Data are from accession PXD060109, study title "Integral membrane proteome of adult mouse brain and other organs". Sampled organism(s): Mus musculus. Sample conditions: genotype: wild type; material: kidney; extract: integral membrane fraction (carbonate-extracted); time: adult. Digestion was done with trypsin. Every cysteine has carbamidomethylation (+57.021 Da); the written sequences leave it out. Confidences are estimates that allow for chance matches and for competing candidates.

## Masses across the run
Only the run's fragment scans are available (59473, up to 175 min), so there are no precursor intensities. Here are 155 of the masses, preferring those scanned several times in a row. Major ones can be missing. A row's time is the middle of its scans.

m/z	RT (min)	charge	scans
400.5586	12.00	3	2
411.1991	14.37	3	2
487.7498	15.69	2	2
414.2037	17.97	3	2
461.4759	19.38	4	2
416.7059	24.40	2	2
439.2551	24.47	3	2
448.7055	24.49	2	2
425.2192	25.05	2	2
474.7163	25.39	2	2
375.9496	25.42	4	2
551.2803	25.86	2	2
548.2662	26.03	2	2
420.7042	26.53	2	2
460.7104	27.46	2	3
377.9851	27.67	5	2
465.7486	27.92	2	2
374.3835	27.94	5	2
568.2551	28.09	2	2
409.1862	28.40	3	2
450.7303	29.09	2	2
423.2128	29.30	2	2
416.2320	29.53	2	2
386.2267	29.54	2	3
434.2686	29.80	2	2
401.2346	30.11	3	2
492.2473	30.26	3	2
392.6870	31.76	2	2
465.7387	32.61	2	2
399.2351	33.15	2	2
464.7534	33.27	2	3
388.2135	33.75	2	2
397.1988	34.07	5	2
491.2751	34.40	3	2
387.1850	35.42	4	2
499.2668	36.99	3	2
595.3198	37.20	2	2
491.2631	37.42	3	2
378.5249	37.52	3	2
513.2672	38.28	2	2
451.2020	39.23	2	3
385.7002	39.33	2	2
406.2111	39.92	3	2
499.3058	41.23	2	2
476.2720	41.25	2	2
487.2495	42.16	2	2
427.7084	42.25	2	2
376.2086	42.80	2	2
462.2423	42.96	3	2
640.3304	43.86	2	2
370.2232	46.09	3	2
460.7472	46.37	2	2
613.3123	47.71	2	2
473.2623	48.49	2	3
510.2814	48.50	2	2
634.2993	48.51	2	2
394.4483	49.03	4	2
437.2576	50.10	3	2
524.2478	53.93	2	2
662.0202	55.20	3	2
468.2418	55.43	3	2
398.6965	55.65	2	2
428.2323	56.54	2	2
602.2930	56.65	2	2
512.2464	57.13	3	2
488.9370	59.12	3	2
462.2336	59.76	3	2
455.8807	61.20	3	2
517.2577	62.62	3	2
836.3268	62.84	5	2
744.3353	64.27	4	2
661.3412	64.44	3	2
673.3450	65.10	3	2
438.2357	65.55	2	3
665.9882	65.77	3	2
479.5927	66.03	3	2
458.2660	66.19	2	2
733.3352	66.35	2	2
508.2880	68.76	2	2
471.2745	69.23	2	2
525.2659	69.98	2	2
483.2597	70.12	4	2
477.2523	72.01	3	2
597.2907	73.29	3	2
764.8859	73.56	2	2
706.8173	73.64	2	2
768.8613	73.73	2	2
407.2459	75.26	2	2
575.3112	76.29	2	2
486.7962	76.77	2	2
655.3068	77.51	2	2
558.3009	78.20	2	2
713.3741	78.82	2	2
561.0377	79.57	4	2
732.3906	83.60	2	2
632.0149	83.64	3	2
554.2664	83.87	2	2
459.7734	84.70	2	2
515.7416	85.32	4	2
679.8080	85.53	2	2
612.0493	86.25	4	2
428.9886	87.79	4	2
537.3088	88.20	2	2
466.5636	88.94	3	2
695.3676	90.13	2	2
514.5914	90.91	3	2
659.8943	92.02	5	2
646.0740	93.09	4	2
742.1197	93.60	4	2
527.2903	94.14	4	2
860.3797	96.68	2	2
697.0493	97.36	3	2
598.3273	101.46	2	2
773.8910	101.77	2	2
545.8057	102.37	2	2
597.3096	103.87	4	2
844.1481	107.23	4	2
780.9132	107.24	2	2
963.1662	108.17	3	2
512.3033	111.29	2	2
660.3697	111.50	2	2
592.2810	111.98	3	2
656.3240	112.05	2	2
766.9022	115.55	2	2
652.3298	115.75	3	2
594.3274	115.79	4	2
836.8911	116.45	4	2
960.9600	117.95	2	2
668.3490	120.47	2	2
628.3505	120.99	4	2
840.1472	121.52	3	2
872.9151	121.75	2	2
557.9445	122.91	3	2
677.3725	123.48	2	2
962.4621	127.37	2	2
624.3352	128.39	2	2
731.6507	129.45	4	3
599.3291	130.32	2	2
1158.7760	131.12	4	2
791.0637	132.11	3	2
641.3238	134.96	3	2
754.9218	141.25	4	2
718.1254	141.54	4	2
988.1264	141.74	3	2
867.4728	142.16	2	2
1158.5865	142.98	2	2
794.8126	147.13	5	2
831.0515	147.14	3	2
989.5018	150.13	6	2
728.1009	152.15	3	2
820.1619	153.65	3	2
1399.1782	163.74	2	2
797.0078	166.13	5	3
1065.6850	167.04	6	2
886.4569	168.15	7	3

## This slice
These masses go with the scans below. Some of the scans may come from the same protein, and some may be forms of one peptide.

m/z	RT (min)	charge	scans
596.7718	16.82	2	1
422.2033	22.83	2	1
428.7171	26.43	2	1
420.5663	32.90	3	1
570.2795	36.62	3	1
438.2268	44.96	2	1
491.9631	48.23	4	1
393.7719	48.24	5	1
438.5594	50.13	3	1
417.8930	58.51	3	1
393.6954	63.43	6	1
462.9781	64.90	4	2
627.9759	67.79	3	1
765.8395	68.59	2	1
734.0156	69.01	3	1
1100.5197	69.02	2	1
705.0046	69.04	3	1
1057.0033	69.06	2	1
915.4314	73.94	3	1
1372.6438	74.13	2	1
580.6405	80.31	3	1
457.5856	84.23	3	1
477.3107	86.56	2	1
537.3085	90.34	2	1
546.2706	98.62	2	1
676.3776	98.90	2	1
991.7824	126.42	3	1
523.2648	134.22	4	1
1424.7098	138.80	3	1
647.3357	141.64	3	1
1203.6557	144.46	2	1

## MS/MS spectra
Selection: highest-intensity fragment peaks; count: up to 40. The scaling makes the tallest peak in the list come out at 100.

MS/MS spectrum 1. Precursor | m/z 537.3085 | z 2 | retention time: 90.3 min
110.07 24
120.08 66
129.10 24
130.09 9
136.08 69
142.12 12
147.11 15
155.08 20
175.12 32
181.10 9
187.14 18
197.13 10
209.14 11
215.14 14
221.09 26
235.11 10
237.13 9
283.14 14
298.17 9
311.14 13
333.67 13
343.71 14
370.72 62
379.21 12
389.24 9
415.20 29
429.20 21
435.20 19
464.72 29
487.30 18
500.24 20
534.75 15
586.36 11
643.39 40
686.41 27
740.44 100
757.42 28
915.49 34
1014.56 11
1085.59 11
First choice: YGLPGVAQLR
Confidence in the match: very high
Protein: Endonuclease G, mitochondrial (Endog, O08600)
Fragment annotation: y1 (175.12), y4 (487.30), y5 (586.36), y6 (643.39), y7 (740.44), y7 2+ (370.72), b2 (221.09), immonium Y (136.08)
Likely also present: LTFYAVSAPEKLDR/3 at m/z 537.29, with b2 (215.14), y6 (757.42), y8 (915.49), y9 (1014.56), y10 (1085.59)

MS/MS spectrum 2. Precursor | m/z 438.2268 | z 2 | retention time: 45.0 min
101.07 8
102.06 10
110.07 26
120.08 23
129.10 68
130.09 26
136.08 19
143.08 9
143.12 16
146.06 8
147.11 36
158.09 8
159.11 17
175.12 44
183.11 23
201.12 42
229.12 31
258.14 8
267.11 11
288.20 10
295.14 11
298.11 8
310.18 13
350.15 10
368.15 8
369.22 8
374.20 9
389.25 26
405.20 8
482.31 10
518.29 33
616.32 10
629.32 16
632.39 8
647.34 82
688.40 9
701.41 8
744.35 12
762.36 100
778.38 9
First choice: LDEETLR
Confidence in the match: very high
Protein: Threonine synthase-like 2 (Thnsl2, Q80W22) (or a close relative)
Fragment annotation: y1 (175.12), y2 (288.20), y3 (389.25), y4 (518.29), y5 (647.34), y6 (762.36), b2 (229.12), y1-NH3 (158.09), y5-H2O (629.32), y6-H2O (744.35), a2 (201.12), immonium E (102.06)

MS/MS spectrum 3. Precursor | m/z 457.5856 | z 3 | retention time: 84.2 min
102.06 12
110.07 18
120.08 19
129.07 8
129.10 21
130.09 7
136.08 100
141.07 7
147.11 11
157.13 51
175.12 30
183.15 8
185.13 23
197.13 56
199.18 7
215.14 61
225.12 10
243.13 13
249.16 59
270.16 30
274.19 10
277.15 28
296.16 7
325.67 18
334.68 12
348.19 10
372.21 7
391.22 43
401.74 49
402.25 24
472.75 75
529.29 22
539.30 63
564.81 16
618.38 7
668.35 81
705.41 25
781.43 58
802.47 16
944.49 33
First choice: ELALYLEHQVR
Confidence in the match: very high
Protein: Phospholipase ABHD3 (Abhd3, Q91ZH7)
Fragment annotation: y1 (175.12), y2 (274.19), y3 (402.25), y4 (539.30), y4 2+ (270.16), y5 (668.35), y5 2+ (334.68), y6 (781.43), y6 2+ (391.22), y7 (944.49), y7 2+ (472.75), y8 2+ (529.29), y9 2+ (564.81), b2 (243.13), y5-H2O 2+ (325.67), b2-H2O (225.12), b3-H2O (296.16), a1 (102.06), a2 (215.14), LA-CO internal (157.13), LA internal (185.13), LY-CO internal (249.16), LY internal (277.15), ALY internal (348.19), immonium H (110.07), immonium Y (136.08)

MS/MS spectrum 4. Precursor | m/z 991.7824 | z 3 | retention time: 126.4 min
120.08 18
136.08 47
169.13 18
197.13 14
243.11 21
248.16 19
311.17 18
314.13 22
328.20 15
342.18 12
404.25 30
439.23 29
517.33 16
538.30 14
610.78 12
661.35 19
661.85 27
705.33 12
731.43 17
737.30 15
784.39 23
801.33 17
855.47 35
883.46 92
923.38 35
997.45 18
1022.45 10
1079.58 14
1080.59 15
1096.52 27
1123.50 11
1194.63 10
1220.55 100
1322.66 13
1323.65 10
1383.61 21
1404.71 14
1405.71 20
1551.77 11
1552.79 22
First choice: FLQDHCPVVTETYYPTVWCWESR
Confidence in the match: high
Protein: Phospholipase ABHD3 (Abhd3, Q91ZH7)
Fragment annotation: y5 (737.30), y6 (923.38), y7 (1022.45), y8 (1123.50), y9 (1220.55), y9 2+ (610.78), y10 (1383.61), b6 (801.33), b8 (997.45), b9 (1096.52), b12-H2O 2+ (705.33), immonium F (120.08), immonium Y (136.08)

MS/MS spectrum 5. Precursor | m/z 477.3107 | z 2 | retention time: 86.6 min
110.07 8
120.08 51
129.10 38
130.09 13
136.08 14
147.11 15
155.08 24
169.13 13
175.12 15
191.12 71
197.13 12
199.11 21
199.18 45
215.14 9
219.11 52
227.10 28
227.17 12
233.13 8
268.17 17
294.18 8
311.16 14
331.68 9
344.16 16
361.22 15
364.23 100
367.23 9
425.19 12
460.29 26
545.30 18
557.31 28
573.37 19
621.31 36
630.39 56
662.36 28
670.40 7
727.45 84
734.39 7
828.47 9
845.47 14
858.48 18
First choice: LLPGLVVSR
Confidence in the match: very high
Protein: Equilibrative nucleoside transporter 3 (Slc29a3, Q99P65)
Fragment annotation: y1 (175.12), y3 (361.22), y4 (460.29), y5 (573.37), y6 (630.39), y7 (727.45), y7 2+ (364.23), b2 (227.17), a2 (199.18), LPG internal (268.17), PGLV internal (367.23)

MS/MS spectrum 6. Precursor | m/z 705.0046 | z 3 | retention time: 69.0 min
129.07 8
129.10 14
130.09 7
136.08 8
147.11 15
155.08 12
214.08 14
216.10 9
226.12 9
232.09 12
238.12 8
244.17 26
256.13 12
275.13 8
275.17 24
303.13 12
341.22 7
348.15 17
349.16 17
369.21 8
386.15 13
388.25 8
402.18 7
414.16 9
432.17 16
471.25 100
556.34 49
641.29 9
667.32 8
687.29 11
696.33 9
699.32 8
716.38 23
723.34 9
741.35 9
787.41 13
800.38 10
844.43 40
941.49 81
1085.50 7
First choice: SSGAEPSALGGGGGSPGACPALGAK
Confidence in the match: very high
Protein: Reticulon-3 (Rtn3, Q9ES97)
Fragment annotation: y1 (147.11), y3 (275.17), y4 (388.25), y6 (556.34), y7 (716.38), y8 (787.41), y9 (844.43), y10 (941.49), y10 2+ (471.25), b3 (232.09), b4 (303.13), b5 (432.17), b8 (687.29), b9 (800.38), y1-H2O (129.10), y1-NH3 (130.09), b3-H2O (214.08), b5-H2O (414.16), a4 (275.13), precursor-NH3 3+ (699.32), GA internal (129.07), PG internal (155.08), SGA internal (216.10), PGA internal (226.12), PSA-H2O internal (238.12), PSA internal (256.13), PSAL internal (369.21), PGAC internal (386.15)

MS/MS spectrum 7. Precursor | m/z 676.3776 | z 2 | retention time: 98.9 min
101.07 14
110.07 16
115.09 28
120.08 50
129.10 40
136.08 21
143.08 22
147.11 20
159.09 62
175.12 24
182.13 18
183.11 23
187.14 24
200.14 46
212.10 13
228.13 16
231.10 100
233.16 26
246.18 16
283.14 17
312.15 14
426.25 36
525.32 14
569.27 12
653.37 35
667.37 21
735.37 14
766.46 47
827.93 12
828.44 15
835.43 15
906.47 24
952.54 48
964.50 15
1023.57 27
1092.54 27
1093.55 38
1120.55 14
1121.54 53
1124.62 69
First choice: QVTAWIQVPGPR
Confidence in the match: very high
Protein: Equilibrative nucleoside transporter 3 (Slc29a3, Q99P65)
Fragment annotation: y1 (175.12), y4 (426.25), y5 (525.32), y6 (653.37), y7 (766.46), y8 (952.54), y10 (1124.62), b2 (228.13), b3-NH3 (312.15), b5-NH3 (569.27), a1 (101.07), a2 (200.14), precursor-H2O 2+ (667.37), immonium W (159.09)

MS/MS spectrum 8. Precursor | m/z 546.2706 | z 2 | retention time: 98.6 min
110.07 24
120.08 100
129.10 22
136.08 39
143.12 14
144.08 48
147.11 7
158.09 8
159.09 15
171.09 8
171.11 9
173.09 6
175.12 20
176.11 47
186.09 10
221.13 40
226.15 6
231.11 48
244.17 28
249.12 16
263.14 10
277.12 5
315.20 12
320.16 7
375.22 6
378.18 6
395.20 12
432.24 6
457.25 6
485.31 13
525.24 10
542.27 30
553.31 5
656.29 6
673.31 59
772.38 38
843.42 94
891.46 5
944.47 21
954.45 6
First choice: FTAVMFGYR
Confidence in the match: very high
Protein: Phospholipase ABHD3 (Abhd3, Q91ZH7)
Fragment annotation: y1 (175.12), y3 (395.20), y4 (542.27), y5 (673.31), y6 (772.38), y7 (843.42), y8 (944.47), b2 (249.12), b3 (320.16), y1-NH3 (158.09), y3-NH3 (378.18), y4-NH3 (525.24), y5-NH3 (656.29), b2-H2O (231.11), a2 (221.13), AV-CO internal (143.12), AV internal (171.11), TA internal (173.09), immonium F (120.08), immonium Y (136.08)

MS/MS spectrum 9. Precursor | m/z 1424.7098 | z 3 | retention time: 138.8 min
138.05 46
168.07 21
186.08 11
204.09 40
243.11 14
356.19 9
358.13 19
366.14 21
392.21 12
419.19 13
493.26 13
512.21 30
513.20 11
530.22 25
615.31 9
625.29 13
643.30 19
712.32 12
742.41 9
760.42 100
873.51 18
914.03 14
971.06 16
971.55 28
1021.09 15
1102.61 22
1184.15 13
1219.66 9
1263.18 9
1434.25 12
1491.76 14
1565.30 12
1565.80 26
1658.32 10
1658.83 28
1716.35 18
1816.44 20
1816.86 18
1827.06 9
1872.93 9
First choice: TADGGQISLDWFDNNNSAYYVDASTRPTILLLPGLTGTSK
Confidence in the match: low
Protein: Phospholipase ABHD3 (Abhd3, Q91ZH7), if the peptide is right
Fragment annotation: y4 (392.21), y5 (493.26), y8 (760.42), y9 (873.51), y19 2+ (971.06), b6 (530.22), b7 (643.30), y8-H2O (742.41), b6-H2O (512.21), b6-NH3 (513.20), b7-H2O (625.29), b8-H2O (712.32), a7 (615.31), GGQ internal (243.11), GGQI internal (356.19), DGGQ internal (358.13)

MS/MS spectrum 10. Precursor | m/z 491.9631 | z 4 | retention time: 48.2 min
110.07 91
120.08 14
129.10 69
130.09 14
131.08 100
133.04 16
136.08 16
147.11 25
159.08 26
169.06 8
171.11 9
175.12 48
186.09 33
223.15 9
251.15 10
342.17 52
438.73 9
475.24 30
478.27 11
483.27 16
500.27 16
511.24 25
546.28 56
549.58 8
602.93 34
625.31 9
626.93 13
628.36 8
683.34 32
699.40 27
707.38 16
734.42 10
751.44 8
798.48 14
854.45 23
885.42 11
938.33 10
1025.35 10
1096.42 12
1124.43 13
First choice: SACDFREDDSVHAYHR
Confidence in the match: high
Protein: Endonuclease G, mitochondrial (Endog, O08600)
Fragment annotation: y1 (175.12), y3 (475.24), y4 (546.28), y5 (683.34), y5 2+ (342.17), y12 3+ (511.24), y13 3+ (549.58), y14 3+ (602.93), b2 (159.08), a2 (131.08), immonium H (110.07), immonium F (120.08), immonium C(cam) (133.04), immonium Y (136.08)

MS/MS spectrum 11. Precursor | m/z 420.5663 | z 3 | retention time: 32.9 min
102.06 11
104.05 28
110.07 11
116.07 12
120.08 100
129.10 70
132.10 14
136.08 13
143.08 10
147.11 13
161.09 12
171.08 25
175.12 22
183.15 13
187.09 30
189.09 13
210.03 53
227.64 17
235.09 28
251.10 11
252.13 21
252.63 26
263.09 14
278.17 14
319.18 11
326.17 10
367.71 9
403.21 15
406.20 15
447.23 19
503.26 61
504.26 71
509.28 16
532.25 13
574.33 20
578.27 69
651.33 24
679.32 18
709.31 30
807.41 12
First choice: KNPIKFEGGNR
Confidence in the match: very high
Protein: Protein disulfide-isomerase A4 (Pdia4, P08003)
Fragment annotation: y1 (175.12), y4 (403.21), y5 (532.25), y6 (679.32), y7 (807.41), y9 2+ (509.28), immonium E (102.06), immonium F (120.08)

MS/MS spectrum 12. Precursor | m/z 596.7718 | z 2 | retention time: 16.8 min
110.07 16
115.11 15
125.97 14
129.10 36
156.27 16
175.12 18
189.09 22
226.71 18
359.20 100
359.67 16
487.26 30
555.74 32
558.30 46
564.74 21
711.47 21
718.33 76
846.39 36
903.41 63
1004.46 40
First choice: TSTGQCAQPSR
Confidence in the match: very high
Protein: Urokinase-type plasminogen activator (Plau, P06869)
Fragment annotation: y1 (175.12), y3 (359.20), y4 (487.26), y5 (558.30), y6 (718.33), y6 2+ (359.67), y7 (846.39), y8 (903.41), y9 (1004.46), b2 (189.09)

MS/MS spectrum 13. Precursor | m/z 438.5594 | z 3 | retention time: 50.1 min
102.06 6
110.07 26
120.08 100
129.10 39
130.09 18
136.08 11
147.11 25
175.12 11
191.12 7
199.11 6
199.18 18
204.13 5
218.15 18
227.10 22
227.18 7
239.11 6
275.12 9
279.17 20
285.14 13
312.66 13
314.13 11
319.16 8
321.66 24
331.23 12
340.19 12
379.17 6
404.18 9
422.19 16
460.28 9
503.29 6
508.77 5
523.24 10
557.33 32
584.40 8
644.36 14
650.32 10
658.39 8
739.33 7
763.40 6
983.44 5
First choice: FHHTFSPEIAK
Confidence in the match: very high
Protein: Protein disulfide-isomerase A4 (Pdia4, P08003)
Fragment annotation: y1 (147.11), y2 (218.15), y3 (331.23), y4 (460.28), y5 (557.33), y5 2+ (279.17), y6 (644.36), b2 (285.14), b3 (422.19), b4 (523.24), b6 2+ (379.17), b8 (983.44), y1-H2O (129.10), y1-NH3 (130.09), b6-H2O (739.33), PE-CO internal (199.11), PE internal (227.10), HT internal (239.11), HH internal (275.12), SPE internal (314.13), PEI internal (340.19), immonium E (102.06), immonium H (110.07), immonium F (120.08)

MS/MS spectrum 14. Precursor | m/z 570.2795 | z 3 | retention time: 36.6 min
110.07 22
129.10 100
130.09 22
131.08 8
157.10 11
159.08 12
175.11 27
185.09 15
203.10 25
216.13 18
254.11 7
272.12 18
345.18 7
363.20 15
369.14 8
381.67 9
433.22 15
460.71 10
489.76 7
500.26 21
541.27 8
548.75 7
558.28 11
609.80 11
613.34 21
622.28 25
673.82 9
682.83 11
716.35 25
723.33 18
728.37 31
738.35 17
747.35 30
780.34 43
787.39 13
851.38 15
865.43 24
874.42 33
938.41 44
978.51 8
First choice: SKEEQELHDIHSTR
Confidence in the match: very high
Protein: Neuronal membrane glycoprotein M6-a (Gpm6a, P35802)
Fragment annotation: y3 (363.20), y4 (500.26), y5 (613.34), y6 (728.37), y7 (865.43), y7 2+ (433.22), y8 (978.51), y8 2+ (489.76), y11 2+ (682.83), y12 2+ (747.35), y13 3+ (541.27), b2 (216.13), b3 (345.18), b9 2+ (548.75), b11 2+ (673.82), y10-NH3 2+ (609.80), y12-H2O 2+ (738.35), immonium H (110.07)
Likely also present: TTSAGTGGM[+15.9949]WR/2 at m/z 570.76, with b2 (203.10), y5 (622.28), y6 (723.33), y7 (780.34), y8 (851.38), y9 (938.41)

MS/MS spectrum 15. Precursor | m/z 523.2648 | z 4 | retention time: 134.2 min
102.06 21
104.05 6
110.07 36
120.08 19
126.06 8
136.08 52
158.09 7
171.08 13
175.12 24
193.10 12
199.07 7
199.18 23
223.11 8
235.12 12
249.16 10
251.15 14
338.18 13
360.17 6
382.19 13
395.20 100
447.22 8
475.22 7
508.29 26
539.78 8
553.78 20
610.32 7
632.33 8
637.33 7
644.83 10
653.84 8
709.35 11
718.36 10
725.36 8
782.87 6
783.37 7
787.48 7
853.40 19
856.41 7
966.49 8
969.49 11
First choice: ESYILHMIHLSEELGYR
Confidence in the match: high
Protein: Phospholipase ABHD3 (Abhd3, Q91ZH7)
Fragment annotation: y1 (175.12), y2 (338.18), y3 (395.20), y4 (508.29), y5 (637.33), y7 (853.40), y8 (966.49), y1-NH3 (158.09), b2-H2O (199.07), b4-H2O (475.22), b6-H2O (725.36), b7-H2O (856.41), b8-H2O (969.49), b9-H2O 2+ (553.78), b10-H2O 2+ (610.32), b11-H2O 2+ (653.84), b12-H2O 2+ (718.36), b13-H2O 2+ (782.87), a1 (102.06), LH internal (251.15), LHM internal (382.19), immonium M (104.05), immonium H (110.07), immonium Y (136.08), b13-H2O 2+ 13C (783.37)

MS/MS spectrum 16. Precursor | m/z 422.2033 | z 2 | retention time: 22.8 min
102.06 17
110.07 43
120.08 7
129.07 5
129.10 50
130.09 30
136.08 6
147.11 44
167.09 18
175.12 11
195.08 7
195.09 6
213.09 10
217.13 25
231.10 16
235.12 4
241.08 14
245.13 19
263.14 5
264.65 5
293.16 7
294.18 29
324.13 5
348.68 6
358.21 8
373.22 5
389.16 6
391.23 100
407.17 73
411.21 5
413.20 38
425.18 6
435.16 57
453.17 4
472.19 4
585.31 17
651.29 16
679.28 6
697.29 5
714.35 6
First choice: EEGHPFK
Confidence in the match: very high
Protein: Reticulon-3 (Rtn3, Q9ES97)
Fragment annotation: y1 (147.11), y2 (294.18), y3 (391.23), y4 2+ (264.65), y5 (585.31), y5 2+ (293.16), y6 (714.35), b4 (453.17), b6 (697.29), y1-H2O (129.10), y1-NH3 (130.09), y3-H2O (373.22), y6-H2O 2+ (348.68), b2-H2O (241.08), b4-H2O (435.16), b6-H2O (679.28), a1 (102.06), a2 (231.10), a4 (425.18), precursor-H2O 2+ (413.20), GH-CO internal (167.09), GH internal (195.09), PF-CO internal (217.13), HP internal (235.12), PF internal (245.13), EGH internal (324.13), immonium H (110.07), immonium F (120.08)

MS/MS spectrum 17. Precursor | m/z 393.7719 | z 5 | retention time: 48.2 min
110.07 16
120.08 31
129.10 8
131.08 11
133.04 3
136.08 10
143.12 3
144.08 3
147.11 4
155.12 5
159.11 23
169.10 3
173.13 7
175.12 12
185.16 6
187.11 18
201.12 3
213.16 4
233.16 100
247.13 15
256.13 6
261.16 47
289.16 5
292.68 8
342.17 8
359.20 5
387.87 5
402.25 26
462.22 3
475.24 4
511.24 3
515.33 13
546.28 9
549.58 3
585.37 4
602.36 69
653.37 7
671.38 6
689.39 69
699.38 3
Same neutral mass as scan 10, in a different charge state and at about the same time. Recurring here: scan 10's y1, y3, y4, y5 2+, y12 3+ and y13 3+.
First choice: SACDFREDDSVHAYHR
Confidence in the match: high
Protein: Endonuclease G, mitochondrial (Endog, O08600)
Fragment annotation: y1 (175.12), y3 (475.24), y4 (546.28), y5 2+ (342.17), y11 3+ (462.22), y12 3+ (511.24), y13 3+ (549.58), a2 (131.08), immonium H (110.07), immonium F (120.08), immonium C(cam) (133.04), immonium Y (136.08)

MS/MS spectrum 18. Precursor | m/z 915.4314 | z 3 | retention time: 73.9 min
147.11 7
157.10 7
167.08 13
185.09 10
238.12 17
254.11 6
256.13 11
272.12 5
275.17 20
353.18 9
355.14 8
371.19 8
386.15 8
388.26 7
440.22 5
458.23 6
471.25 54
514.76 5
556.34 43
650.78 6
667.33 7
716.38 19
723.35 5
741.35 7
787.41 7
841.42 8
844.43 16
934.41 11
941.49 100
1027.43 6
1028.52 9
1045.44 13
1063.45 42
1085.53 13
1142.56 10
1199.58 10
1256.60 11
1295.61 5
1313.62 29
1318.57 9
Compared with scan 6, this peptide measures about 631.28 Da heavier. The peaks in common include scan 6's y3, y4, y6, y7, y8, y9, y10 and y10 2+. Shifted by that mass: scan 6's b4 to 934.41 (b11 here), b5 to 1063.45 (b12 here), b8 to 1318.57 (b15 here).
First choice: SPSVSSSSSGAEPSALGGGGGSPGACPALGAK
Confidence in the match: very high
Protein: Reticulon-3 (Rtn3, Q9ES97)
Fragment annotation: y1 (147.11), y3 (275.17), y4 (388.26), y6 (556.34), y7 (716.38), y8 (787.41), y9 (844.43), y10 (941.49), y10 2+ (471.25), y11 (1028.52), y11 2+ (514.76), y12 (1085.53), y13 (1142.56), y14 (1199.58), y15 (1256.60), y16 (1313.62), y20 2+ (841.42), b2 (185.09), b3 (272.12), b4 (371.19), b5 (458.23), b11 (934.41), b12 (1063.45), b15 (1318.57), y16-H2O (1295.61), b2-H2O (167.08), b3-H2O (254.11), b4-H2O (353.18), b5-H2O (440.22), b12-H2O (1045.44), a2 (157.10), PSA-H2O internal (238.12), PSA internal (256.13), PGAC internal (386.15)

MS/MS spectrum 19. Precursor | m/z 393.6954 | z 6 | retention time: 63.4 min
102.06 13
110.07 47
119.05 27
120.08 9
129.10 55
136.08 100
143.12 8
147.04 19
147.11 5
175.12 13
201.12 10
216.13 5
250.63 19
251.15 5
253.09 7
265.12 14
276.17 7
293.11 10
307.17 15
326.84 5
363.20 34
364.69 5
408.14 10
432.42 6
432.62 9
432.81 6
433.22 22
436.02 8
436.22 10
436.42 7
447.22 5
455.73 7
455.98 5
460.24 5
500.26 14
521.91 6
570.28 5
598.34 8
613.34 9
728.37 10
Against scan 14, this peptide measures about 648.31 Da heavier. Shared peaks include scan 14's y3, y4, y5, y6 and y7 2+.
First choice: YEDIKSKEEQELHDIHSTR
Confidence in the match: very high
Protein: Neuronal membrane glycoprotein M6-a (Gpm6a, P35802)
Fragment annotation: y1 (175.12), y2 (276.17), y3 (363.20), y4 (500.26), y4 2+ (250.63), y5 (613.34), y5 2+ (307.17), y6 (728.37), y6 2+ (364.69), y7 2+ (433.22), y8 3+ (326.84), y14 3+ (570.28), b2 (293.11), b3 (408.14), a2 (265.12), KS internal (216.13), LH internal (251.15), HD internal (253.09), immonium E (102.06), immonium H (110.07), immonium Y (136.08)

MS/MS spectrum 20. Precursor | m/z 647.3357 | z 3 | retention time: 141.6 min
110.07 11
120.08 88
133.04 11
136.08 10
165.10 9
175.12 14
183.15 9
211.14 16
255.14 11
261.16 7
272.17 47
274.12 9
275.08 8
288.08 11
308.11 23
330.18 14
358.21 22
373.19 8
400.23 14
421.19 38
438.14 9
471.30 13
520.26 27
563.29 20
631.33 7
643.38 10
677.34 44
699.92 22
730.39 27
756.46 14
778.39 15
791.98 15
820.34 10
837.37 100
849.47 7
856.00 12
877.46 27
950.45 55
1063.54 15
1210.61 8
First choice: FCLVPLFLLCNYQPR
Confidence in the match: very high
Protein: Equilibrative nucleoside transporter 3 (Slc29a3, Q99P65)
Fragment annotation: y1 (175.12), y2 (272.17), y3 (400.23), y4 (563.29), y5 (677.34), y6 (837.37), y7 (950.45), y8 (1063.54), y9 (1210.61), b2 (308.11), b3 (421.19), b4 (520.26), b6 (730.39), b7 (877.46), y2-NH3 (255.14), y6-NH3 (820.34), a7 (849.47), PL-CO internal (183.15), PL internal (211.14), LF internal (261.16), CL internal (274.12), CN internal (275.08), PLF internal (358.21), CLV internal (373.19), CNY internal (438.14), PLFL internal (471.30), immonium F (120.08), immonium C(cam) (133.04), immonium Y (136.08)

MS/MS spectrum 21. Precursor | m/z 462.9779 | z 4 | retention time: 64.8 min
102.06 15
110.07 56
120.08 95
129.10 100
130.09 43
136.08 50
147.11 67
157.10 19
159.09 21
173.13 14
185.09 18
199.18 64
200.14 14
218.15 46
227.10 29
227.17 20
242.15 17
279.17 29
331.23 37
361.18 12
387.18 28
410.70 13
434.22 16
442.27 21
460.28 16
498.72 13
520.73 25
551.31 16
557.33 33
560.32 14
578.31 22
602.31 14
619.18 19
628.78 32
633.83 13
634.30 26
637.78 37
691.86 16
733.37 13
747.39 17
Relative to scan 13, this peptide measures about 535.23 Da heavier. The peaks in common include scan 13's y1, y2, y3, y4, y5 and y5 2+.
First choice: EDYKFHHTFSPEIAK
Confidence in the match: high
Protein: Protein disulfide-isomerase A4 (Pdia4, P08003)
Fragment annotation: y1 (147.11), y2 (218.15), y3 (331.23), y4 (460.28), y5 (557.33), y5 2+ (279.17), y1-H2O (129.10), y1-NH3 (130.09), y2-H2O (200.14), y4-H2O (442.27), b8-H2O 2+ (520.73), b10-H2O 2+ (637.78), a1 (102.06), SP-CO internal (157.10), SP internal (185.09), PE internal (227.10), immonium H (110.07), immonium F (120.08), immonium Y (136.08)

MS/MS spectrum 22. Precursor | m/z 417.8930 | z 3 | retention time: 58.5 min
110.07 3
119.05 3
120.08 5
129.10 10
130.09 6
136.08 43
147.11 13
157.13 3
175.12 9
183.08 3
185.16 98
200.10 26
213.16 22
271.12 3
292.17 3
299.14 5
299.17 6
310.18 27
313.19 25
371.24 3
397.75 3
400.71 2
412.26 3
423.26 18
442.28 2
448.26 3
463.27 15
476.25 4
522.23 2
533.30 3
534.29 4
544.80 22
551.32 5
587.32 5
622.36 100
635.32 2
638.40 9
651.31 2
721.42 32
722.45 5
First choice: YYMRPVAPVR
Confidence in the match: very high
Protein: Equilibrative nucleoside transporter 3 (Slc29a3, Q99P65)
Fragment annotation: y1 (175.12), y3 (371.24), y4 (442.28), y6 (638.40), y7 2+ (397.75), y8 2+ (463.27), y9 2+ (544.80), a2 (299.14), immonium Y (136.08)
Likely also present: LVAQLYK/2 at m/z 417.76, with y1 (147.11), b2 (213.16), y2 (310.18), b4 (412.26), y3 (423.26), y4 (551.32), y5 (622.36), y6 (721.42)

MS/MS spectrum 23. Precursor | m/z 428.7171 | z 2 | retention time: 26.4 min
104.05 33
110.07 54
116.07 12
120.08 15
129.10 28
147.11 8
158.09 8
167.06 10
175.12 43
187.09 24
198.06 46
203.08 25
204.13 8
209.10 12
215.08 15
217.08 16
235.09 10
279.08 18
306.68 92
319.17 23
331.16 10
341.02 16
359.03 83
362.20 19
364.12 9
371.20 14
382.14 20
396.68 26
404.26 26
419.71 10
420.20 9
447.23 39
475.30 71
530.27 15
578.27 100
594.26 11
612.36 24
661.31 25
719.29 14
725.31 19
First choice: DEHATKR
Confidence in the match: very high
Protein: Protein disulfide-isomerase A4 (Pdia4, P08003)
Fragment annotation: y1 (175.12), y3 (404.26), y4 (475.30), y5 (612.36), y5 2+ (306.68), y6 2+ (371.20), b3 (382.14), y1-NH3 (158.09), y6-H2O 2+ (362.20), b3-H2O (364.12), a2 (217.08), precursor-H2O 2+ (419.71), precursor-NH3 2+ (420.20), immonium H (110.07)

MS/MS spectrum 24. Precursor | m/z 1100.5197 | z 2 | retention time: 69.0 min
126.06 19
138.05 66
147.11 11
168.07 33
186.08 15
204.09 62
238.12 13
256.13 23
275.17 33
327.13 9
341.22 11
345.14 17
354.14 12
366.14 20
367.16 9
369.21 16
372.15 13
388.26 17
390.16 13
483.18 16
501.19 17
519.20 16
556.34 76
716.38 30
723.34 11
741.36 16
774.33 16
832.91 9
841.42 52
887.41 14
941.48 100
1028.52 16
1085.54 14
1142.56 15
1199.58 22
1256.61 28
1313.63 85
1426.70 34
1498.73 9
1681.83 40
Against scan 6, the neutral mass is about 87.03 Da heavier. Recurring here: scan 6's y1, y3, y4, y6, y7 and y10. Moved by the same mass: scan 6's b4 to 390.16 (b5 here), b5 to 519.20 (b6 here), b8 to 774.33 (b9 here), b9 to 887.41 (b10 here).
First choice: SSSGAEPSALGGGGGSPGACPALGAK
Confidence in the match: very high
Protein: Reticulon-3 (Rtn3, Q9ES97)
Fragment annotation: y1 (147.11), y3 (275.17), y4 (388.26), y6 (556.34), y7 (716.38), y10 (941.48), y11 (1028.52), y12 (1085.54), y13 (1142.56), y14 (1199.58), y15 (1256.61), y16 (1313.63), y17 (1426.70), y20 (1681.83), y20 2+ (841.42), b5 (390.16), b6 (519.20), b9 (774.33), b10 (887.41), b5-H2O (372.15), b6-H2O (501.19), PSA-H2O internal (238.12), PSA internal (256.13), SGAE internal (345.14), PSAL internal (369.21)

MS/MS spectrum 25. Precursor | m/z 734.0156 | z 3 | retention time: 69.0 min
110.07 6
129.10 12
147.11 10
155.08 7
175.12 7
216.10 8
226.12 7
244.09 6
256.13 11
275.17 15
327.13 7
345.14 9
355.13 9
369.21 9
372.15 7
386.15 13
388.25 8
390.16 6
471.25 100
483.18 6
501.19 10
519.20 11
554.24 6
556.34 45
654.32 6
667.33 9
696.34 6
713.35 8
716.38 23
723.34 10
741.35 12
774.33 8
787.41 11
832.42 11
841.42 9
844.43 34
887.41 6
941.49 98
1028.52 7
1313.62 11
Same neutral mass as scan 24, in a different charge state and at about the same time. Recurring here: that scan's y3, y4, y6, y7, y10, y11, y16 and y20 2+.
First choice: SSSGAEPSALGGGGGSPGACPALGAK
Confidence in the match: very high
Protein: Reticulon-3 (Rtn3, Q9ES97)
Fragment annotation: y1 (147.11), y3 (275.17), y4 (388.25), y6 (556.34), y7 (716.38), y8 (787.41), y9 (844.43), y10 (941.49), y10 2+ (471.25), y11 (1028.52), y16 (1313.62), y20 2+ (841.42), b5 (390.16), b6 (519.20), b9 (774.33), b10 (887.41), y1-H2O (129.10), y20-H2O 2+ (832.42), b3-H2O (244.09), b5-H2O (372.15), b6-H2O (501.19), PG internal (155.08), SGA internal (216.10), PGA internal (226.12), PSA internal (256.13), SGAE internal (345.14), PSAL internal (369.21), PGAC internal (386.15), PGACPA internal (554.24)

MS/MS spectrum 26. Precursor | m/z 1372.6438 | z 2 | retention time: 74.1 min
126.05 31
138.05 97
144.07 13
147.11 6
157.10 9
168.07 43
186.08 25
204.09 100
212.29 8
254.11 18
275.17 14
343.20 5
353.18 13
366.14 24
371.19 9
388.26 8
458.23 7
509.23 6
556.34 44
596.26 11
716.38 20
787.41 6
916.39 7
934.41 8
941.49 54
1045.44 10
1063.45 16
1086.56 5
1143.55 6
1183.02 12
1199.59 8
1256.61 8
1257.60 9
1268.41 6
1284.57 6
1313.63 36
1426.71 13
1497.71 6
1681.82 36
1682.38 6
The same neutral mass as scan 18, at another charge and at about the same time. Shared peaks include that scan's y4, y6, y7, y8, y10, y14, y15 and y16.
First choice: SPSVSSSSSGAEPSALGGGGGSPGACPALGAK
Confidence in the match: high
Protein: Reticulon-3 (Rtn3, Q9ES97)
Fragment annotation: y1 (147.11), y3 (275.17), y4 (388.26), y6 (556.34), y7 (716.38), y8 (787.41), y10 (941.49), y14 (1199.59), y15 (1256.61), y16 (1313.63), y17 (1426.71), y20 (1681.82), b4 (371.19), b5 (458.23), b11 (934.41), b12 (1063.45), b3-H2O (254.11), b4-H2O (353.18), b11-H2O (916.39), b12-H2O (1045.44), a2 (157.10), a4 (343.20)

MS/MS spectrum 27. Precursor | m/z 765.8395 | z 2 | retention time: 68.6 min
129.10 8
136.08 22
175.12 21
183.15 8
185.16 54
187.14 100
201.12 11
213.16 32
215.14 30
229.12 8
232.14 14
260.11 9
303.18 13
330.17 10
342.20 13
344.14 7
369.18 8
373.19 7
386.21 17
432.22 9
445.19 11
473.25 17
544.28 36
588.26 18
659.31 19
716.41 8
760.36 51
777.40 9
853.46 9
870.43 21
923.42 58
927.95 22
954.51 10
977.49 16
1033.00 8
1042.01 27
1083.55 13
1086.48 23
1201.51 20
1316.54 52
First choice: TLDDYYTDASPNR
Confidence in the match: very high
Protein: Phospholipase ABHD3 (Abhd3, Q91ZH7)
Fragment annotation: y1 (175.12), y3 (386.21), y4 (473.25), y5 (544.28), y6 (659.31), y7 (760.36), y8 (923.42), y9 (1086.48), y10 (1201.51), y11 (1316.54), b2 (215.14), b3 (330.17), b4 (445.19), y3-NH3 (369.18), a2 (187.14), LD-CO internal (201.12), LD internal (229.12), LDD internal (344.14), immonium Y (136.08)

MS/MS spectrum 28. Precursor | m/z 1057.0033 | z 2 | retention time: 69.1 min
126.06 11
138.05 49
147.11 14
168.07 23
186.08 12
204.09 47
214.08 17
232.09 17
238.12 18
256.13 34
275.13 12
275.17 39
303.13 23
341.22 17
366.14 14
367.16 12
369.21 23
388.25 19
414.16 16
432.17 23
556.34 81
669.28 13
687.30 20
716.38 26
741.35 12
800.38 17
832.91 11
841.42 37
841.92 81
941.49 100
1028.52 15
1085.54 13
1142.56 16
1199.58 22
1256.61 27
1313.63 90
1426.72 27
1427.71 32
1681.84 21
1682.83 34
The same neutral mass as scan 6, at another charge and at about the same time. Recurring here: that scan's b8, b9, y1, y3, y4, y6, y7 and y10.
First choice: SSGAEPSALGGGGGSPGACPALGAK
Confidence in the match: very high
Protein: Reticulon-3 (Rtn3, Q9ES97)
Fragment annotation: y1 (147.11), y3 (275.17), y4 (388.25), y6 (556.34), y7 (716.38), y10 (941.49), y11 (1028.52), y12 (1085.54), y13 (1142.56), y14 (1199.58), y15 (1256.61), y16 (1313.63), y17 (1426.72), y20 (1681.84), y20 2+ (841.42), b3 (232.09), b4 (303.13), b5 (432.17), b8 (687.30), b9 (800.38), y20-NH3 2+ (832.91), b3-H2O (214.08), b5-H2O (414.16), b8-H2O (669.28), a4 (275.13), PSA-H2O internal (238.12), PSA internal (256.13), PSAL internal (369.21), y17 13C (1427.71), y20 13C (1682.83)

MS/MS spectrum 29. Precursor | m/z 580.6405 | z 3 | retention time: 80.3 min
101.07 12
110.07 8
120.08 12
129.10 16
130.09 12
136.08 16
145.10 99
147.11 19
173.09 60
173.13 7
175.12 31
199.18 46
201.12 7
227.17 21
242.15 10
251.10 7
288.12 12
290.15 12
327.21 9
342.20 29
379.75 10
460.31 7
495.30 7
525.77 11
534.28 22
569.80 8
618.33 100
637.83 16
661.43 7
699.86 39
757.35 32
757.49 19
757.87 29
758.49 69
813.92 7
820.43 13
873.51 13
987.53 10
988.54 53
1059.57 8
First choice: LLDYPAPGLQRPEDR
Confidence in the match: very high
Protein: Equilibrative nucleoside transporter 3 (Slc29a3, Q99P65)
Fragment annotation: y1 (175.12), y2 (290.15), y9 2+ (534.28), y10 2+ (569.80), y11 2+ (618.33), y12 2+ (699.86), y14 2+ (813.92), b2 (227.17), b3 (342.20), y9-NH3 2+ (525.77), a2 (199.18), LQRP internal (495.30), immonium Q (101.07), immonium Y (136.08)

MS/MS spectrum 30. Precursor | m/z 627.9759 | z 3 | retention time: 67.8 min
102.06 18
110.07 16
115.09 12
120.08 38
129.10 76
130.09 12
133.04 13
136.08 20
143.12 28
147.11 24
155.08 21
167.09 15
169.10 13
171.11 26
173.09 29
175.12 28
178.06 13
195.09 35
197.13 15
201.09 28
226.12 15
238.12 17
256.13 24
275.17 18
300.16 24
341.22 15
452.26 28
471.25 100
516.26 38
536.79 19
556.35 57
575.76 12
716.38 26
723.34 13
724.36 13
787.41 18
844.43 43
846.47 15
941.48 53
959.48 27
Against scan 6, this peptide measures about 231.09 Da lighter. The peaks in common include that scan's y1, y3, y6, y7, y8, y9, y10 and y10 2+. Moved by the same mass: that scan's b5 to 201.09 (b2 here).
First choice: AEPSALGGGGGSPGACPALGAK
Confidence in the match: high
Protein: Reticulon-3 (Rtn3, Q9ES97)
Fragment annotation: y1 (147.11), y3 (275.17), y6 (556.35), y7 (716.38), y8 (787.41), y9 (844.43), y10 (941.48), y10 2+ (471.25), b2 (201.09), y1-H2O (129.10), y1-NH3 (130.09), a2 (173.09), PGA internal (226.12), PSA-H2O internal (238.12), PSA internal (256.13), immonium E (102.06), immonium C(cam) (133.04)

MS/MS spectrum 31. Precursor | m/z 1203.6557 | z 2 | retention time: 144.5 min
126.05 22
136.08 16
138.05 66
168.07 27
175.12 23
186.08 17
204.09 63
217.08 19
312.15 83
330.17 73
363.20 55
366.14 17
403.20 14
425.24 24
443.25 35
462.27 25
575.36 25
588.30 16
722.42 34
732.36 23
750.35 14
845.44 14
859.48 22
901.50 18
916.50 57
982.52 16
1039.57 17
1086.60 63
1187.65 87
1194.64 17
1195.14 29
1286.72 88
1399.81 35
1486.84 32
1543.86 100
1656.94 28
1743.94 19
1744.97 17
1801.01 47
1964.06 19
First choice: ESILYGSLGSIVTGLGHFLVTSR
Confidence in the match: very high
Protein: Cytochrome c oxidase assembly protein COX20, mitochondrial (Cox20, Q9D7J4)
Fragment annotation: y1 (175.12), y3 (363.20), y4 (462.27), y5 (575.36), y6 (722.42), y7 (859.48), y8 (916.50), y10 (1086.60), y11 (1187.65), y12 (1286.72), y13 (1399.81), y14 (1486.84), y15 (1543.86), y16 (1656.94), y18 (1801.01), y19 (1964.06), y19 2+ (982.52), b2 (217.08), b3 (330.17), b4 (443.25), b7 (750.35), b3-H2O (312.15), b4-H2O (425.24), b5-H2O (588.30), b7-H2O (732.36), b8-H2O (845.44), precursor-H2O 2+ (1194.64), precursor-NH3 2+ (1195.14), immonium Y (136.08)

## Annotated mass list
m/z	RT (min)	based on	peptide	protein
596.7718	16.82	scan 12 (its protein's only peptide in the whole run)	TSTGQCAQPSR	Plau (rests on one peptide)
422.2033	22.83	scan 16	EEGHPFK	Rtn3
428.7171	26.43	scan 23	DEHATKR	Pdia4
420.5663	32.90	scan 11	KNPIKFEGGNR	Pdia4
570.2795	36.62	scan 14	SKEEQELHDIHSTR	Gpm6a
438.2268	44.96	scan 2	LDEETLR	Thnsl2 (or a close relative)
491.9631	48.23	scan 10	SACDFREDDSVHAYHR	Endog
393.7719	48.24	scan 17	SACDFREDDSVHAYHR	Endog
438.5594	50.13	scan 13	FHHTFSPEIAK	Pdia4
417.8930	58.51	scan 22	YYMRPVAPVR	Slc29a3
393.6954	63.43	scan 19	YEDIKSKEEQELHDIHSTR	Gpm6a
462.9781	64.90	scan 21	EDYKFHHTFSPEIAK	Pdia4
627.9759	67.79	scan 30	AEPSALGGGGGSPGACPALGAK	Rtn3
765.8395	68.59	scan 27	TLDDYYTDASPNR	Abhd3
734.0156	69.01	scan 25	SSSGAEPSALGGGGGSPGACPALGAK	Rtn3
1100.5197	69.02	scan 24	SSSGAEPSALGGGGGSPGACPALGAK	Rtn3
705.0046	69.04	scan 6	SSGAEPSALGGGGGSPGACPALGAK	Rtn3
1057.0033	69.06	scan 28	SSGAEPSALGGGGGSPGACPALGAK	Rtn3
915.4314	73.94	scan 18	SPSVSSSSSGAEPSALGGGGGSPGACPALGAK	Rtn3
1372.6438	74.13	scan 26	SPSVSSSSSGAEPSALGGGGGSPGACPALGAK	Rtn3
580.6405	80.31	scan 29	LLDYPAPGLQRPEDR	Slc29a3
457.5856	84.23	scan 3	ELALYLEHQVR	Abhd3
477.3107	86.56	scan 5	LLPGLVVSR	Slc29a3
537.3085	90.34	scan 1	YGLPGVAQLR	Endog
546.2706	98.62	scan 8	FTAVMFGYR	Abhd3
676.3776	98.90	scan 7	QVTAWIQVPGPR	Slc29a3
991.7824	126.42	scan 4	FLQDHCPVVTETYYPTVWCWESR	Abhd3
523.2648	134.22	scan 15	ESYILHMIHLSEELGYR	Abhd3
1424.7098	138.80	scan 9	TADGGQISLDWFDNNNSAYYVDASTRPTILLLPGLTGTSK (uncertain)	Abhd3, if the peptide is right
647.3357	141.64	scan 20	FCLVPLFLLCNYQPR	Slc29a3
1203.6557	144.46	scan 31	ESILYGSLGSIVTGLGHFLVTSR	Cox20

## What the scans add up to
- Scans 1, 10 and 17: 2 peptides of Endonuclease G, mitochondrial (Endog, O08600). These scans cover residues 64-73 and 108-123 of its 294 residues.
- Scans 3, 4, 8, 15 and 27: 5 peptides of Phospholipase ABHD3 (Abhd3, Q91ZH7). These scans cover residues 14-24, 68-90, 154-170 and 308-329 of its 411 residues. Scan 9 may belong here too.
- Scans 5, 7, 20, 22 and 29: 5 peptides of Equilibrative nucleoside transporter 3 (Slc29a3, Q99P65). These scans cover residues 35-49, 259-268, 364-375 and 378-401 of its 475 residues.
- Scans 6, 16, 18, 24, 25, 26, 28 and 30: 5 peptides of Reticulon-3 (Rtn3, Q9ES97). These scans cover residues 10-41 and 839-845 of its 964 residues.
- Scans 11, 13, 21 and 23: 4 peptides of Protein disulfide-isomerase A4 (Pdia4, P08003). These scans cover residues 325-339, 605-615 and 625-631 of its 638 residues.
- Scans 14 and 19: 2 peptides of Neuronal membrane glycoprotein M6-a (Gpm6a, P35802). These scans cover residues 251-269 of its 278 residues.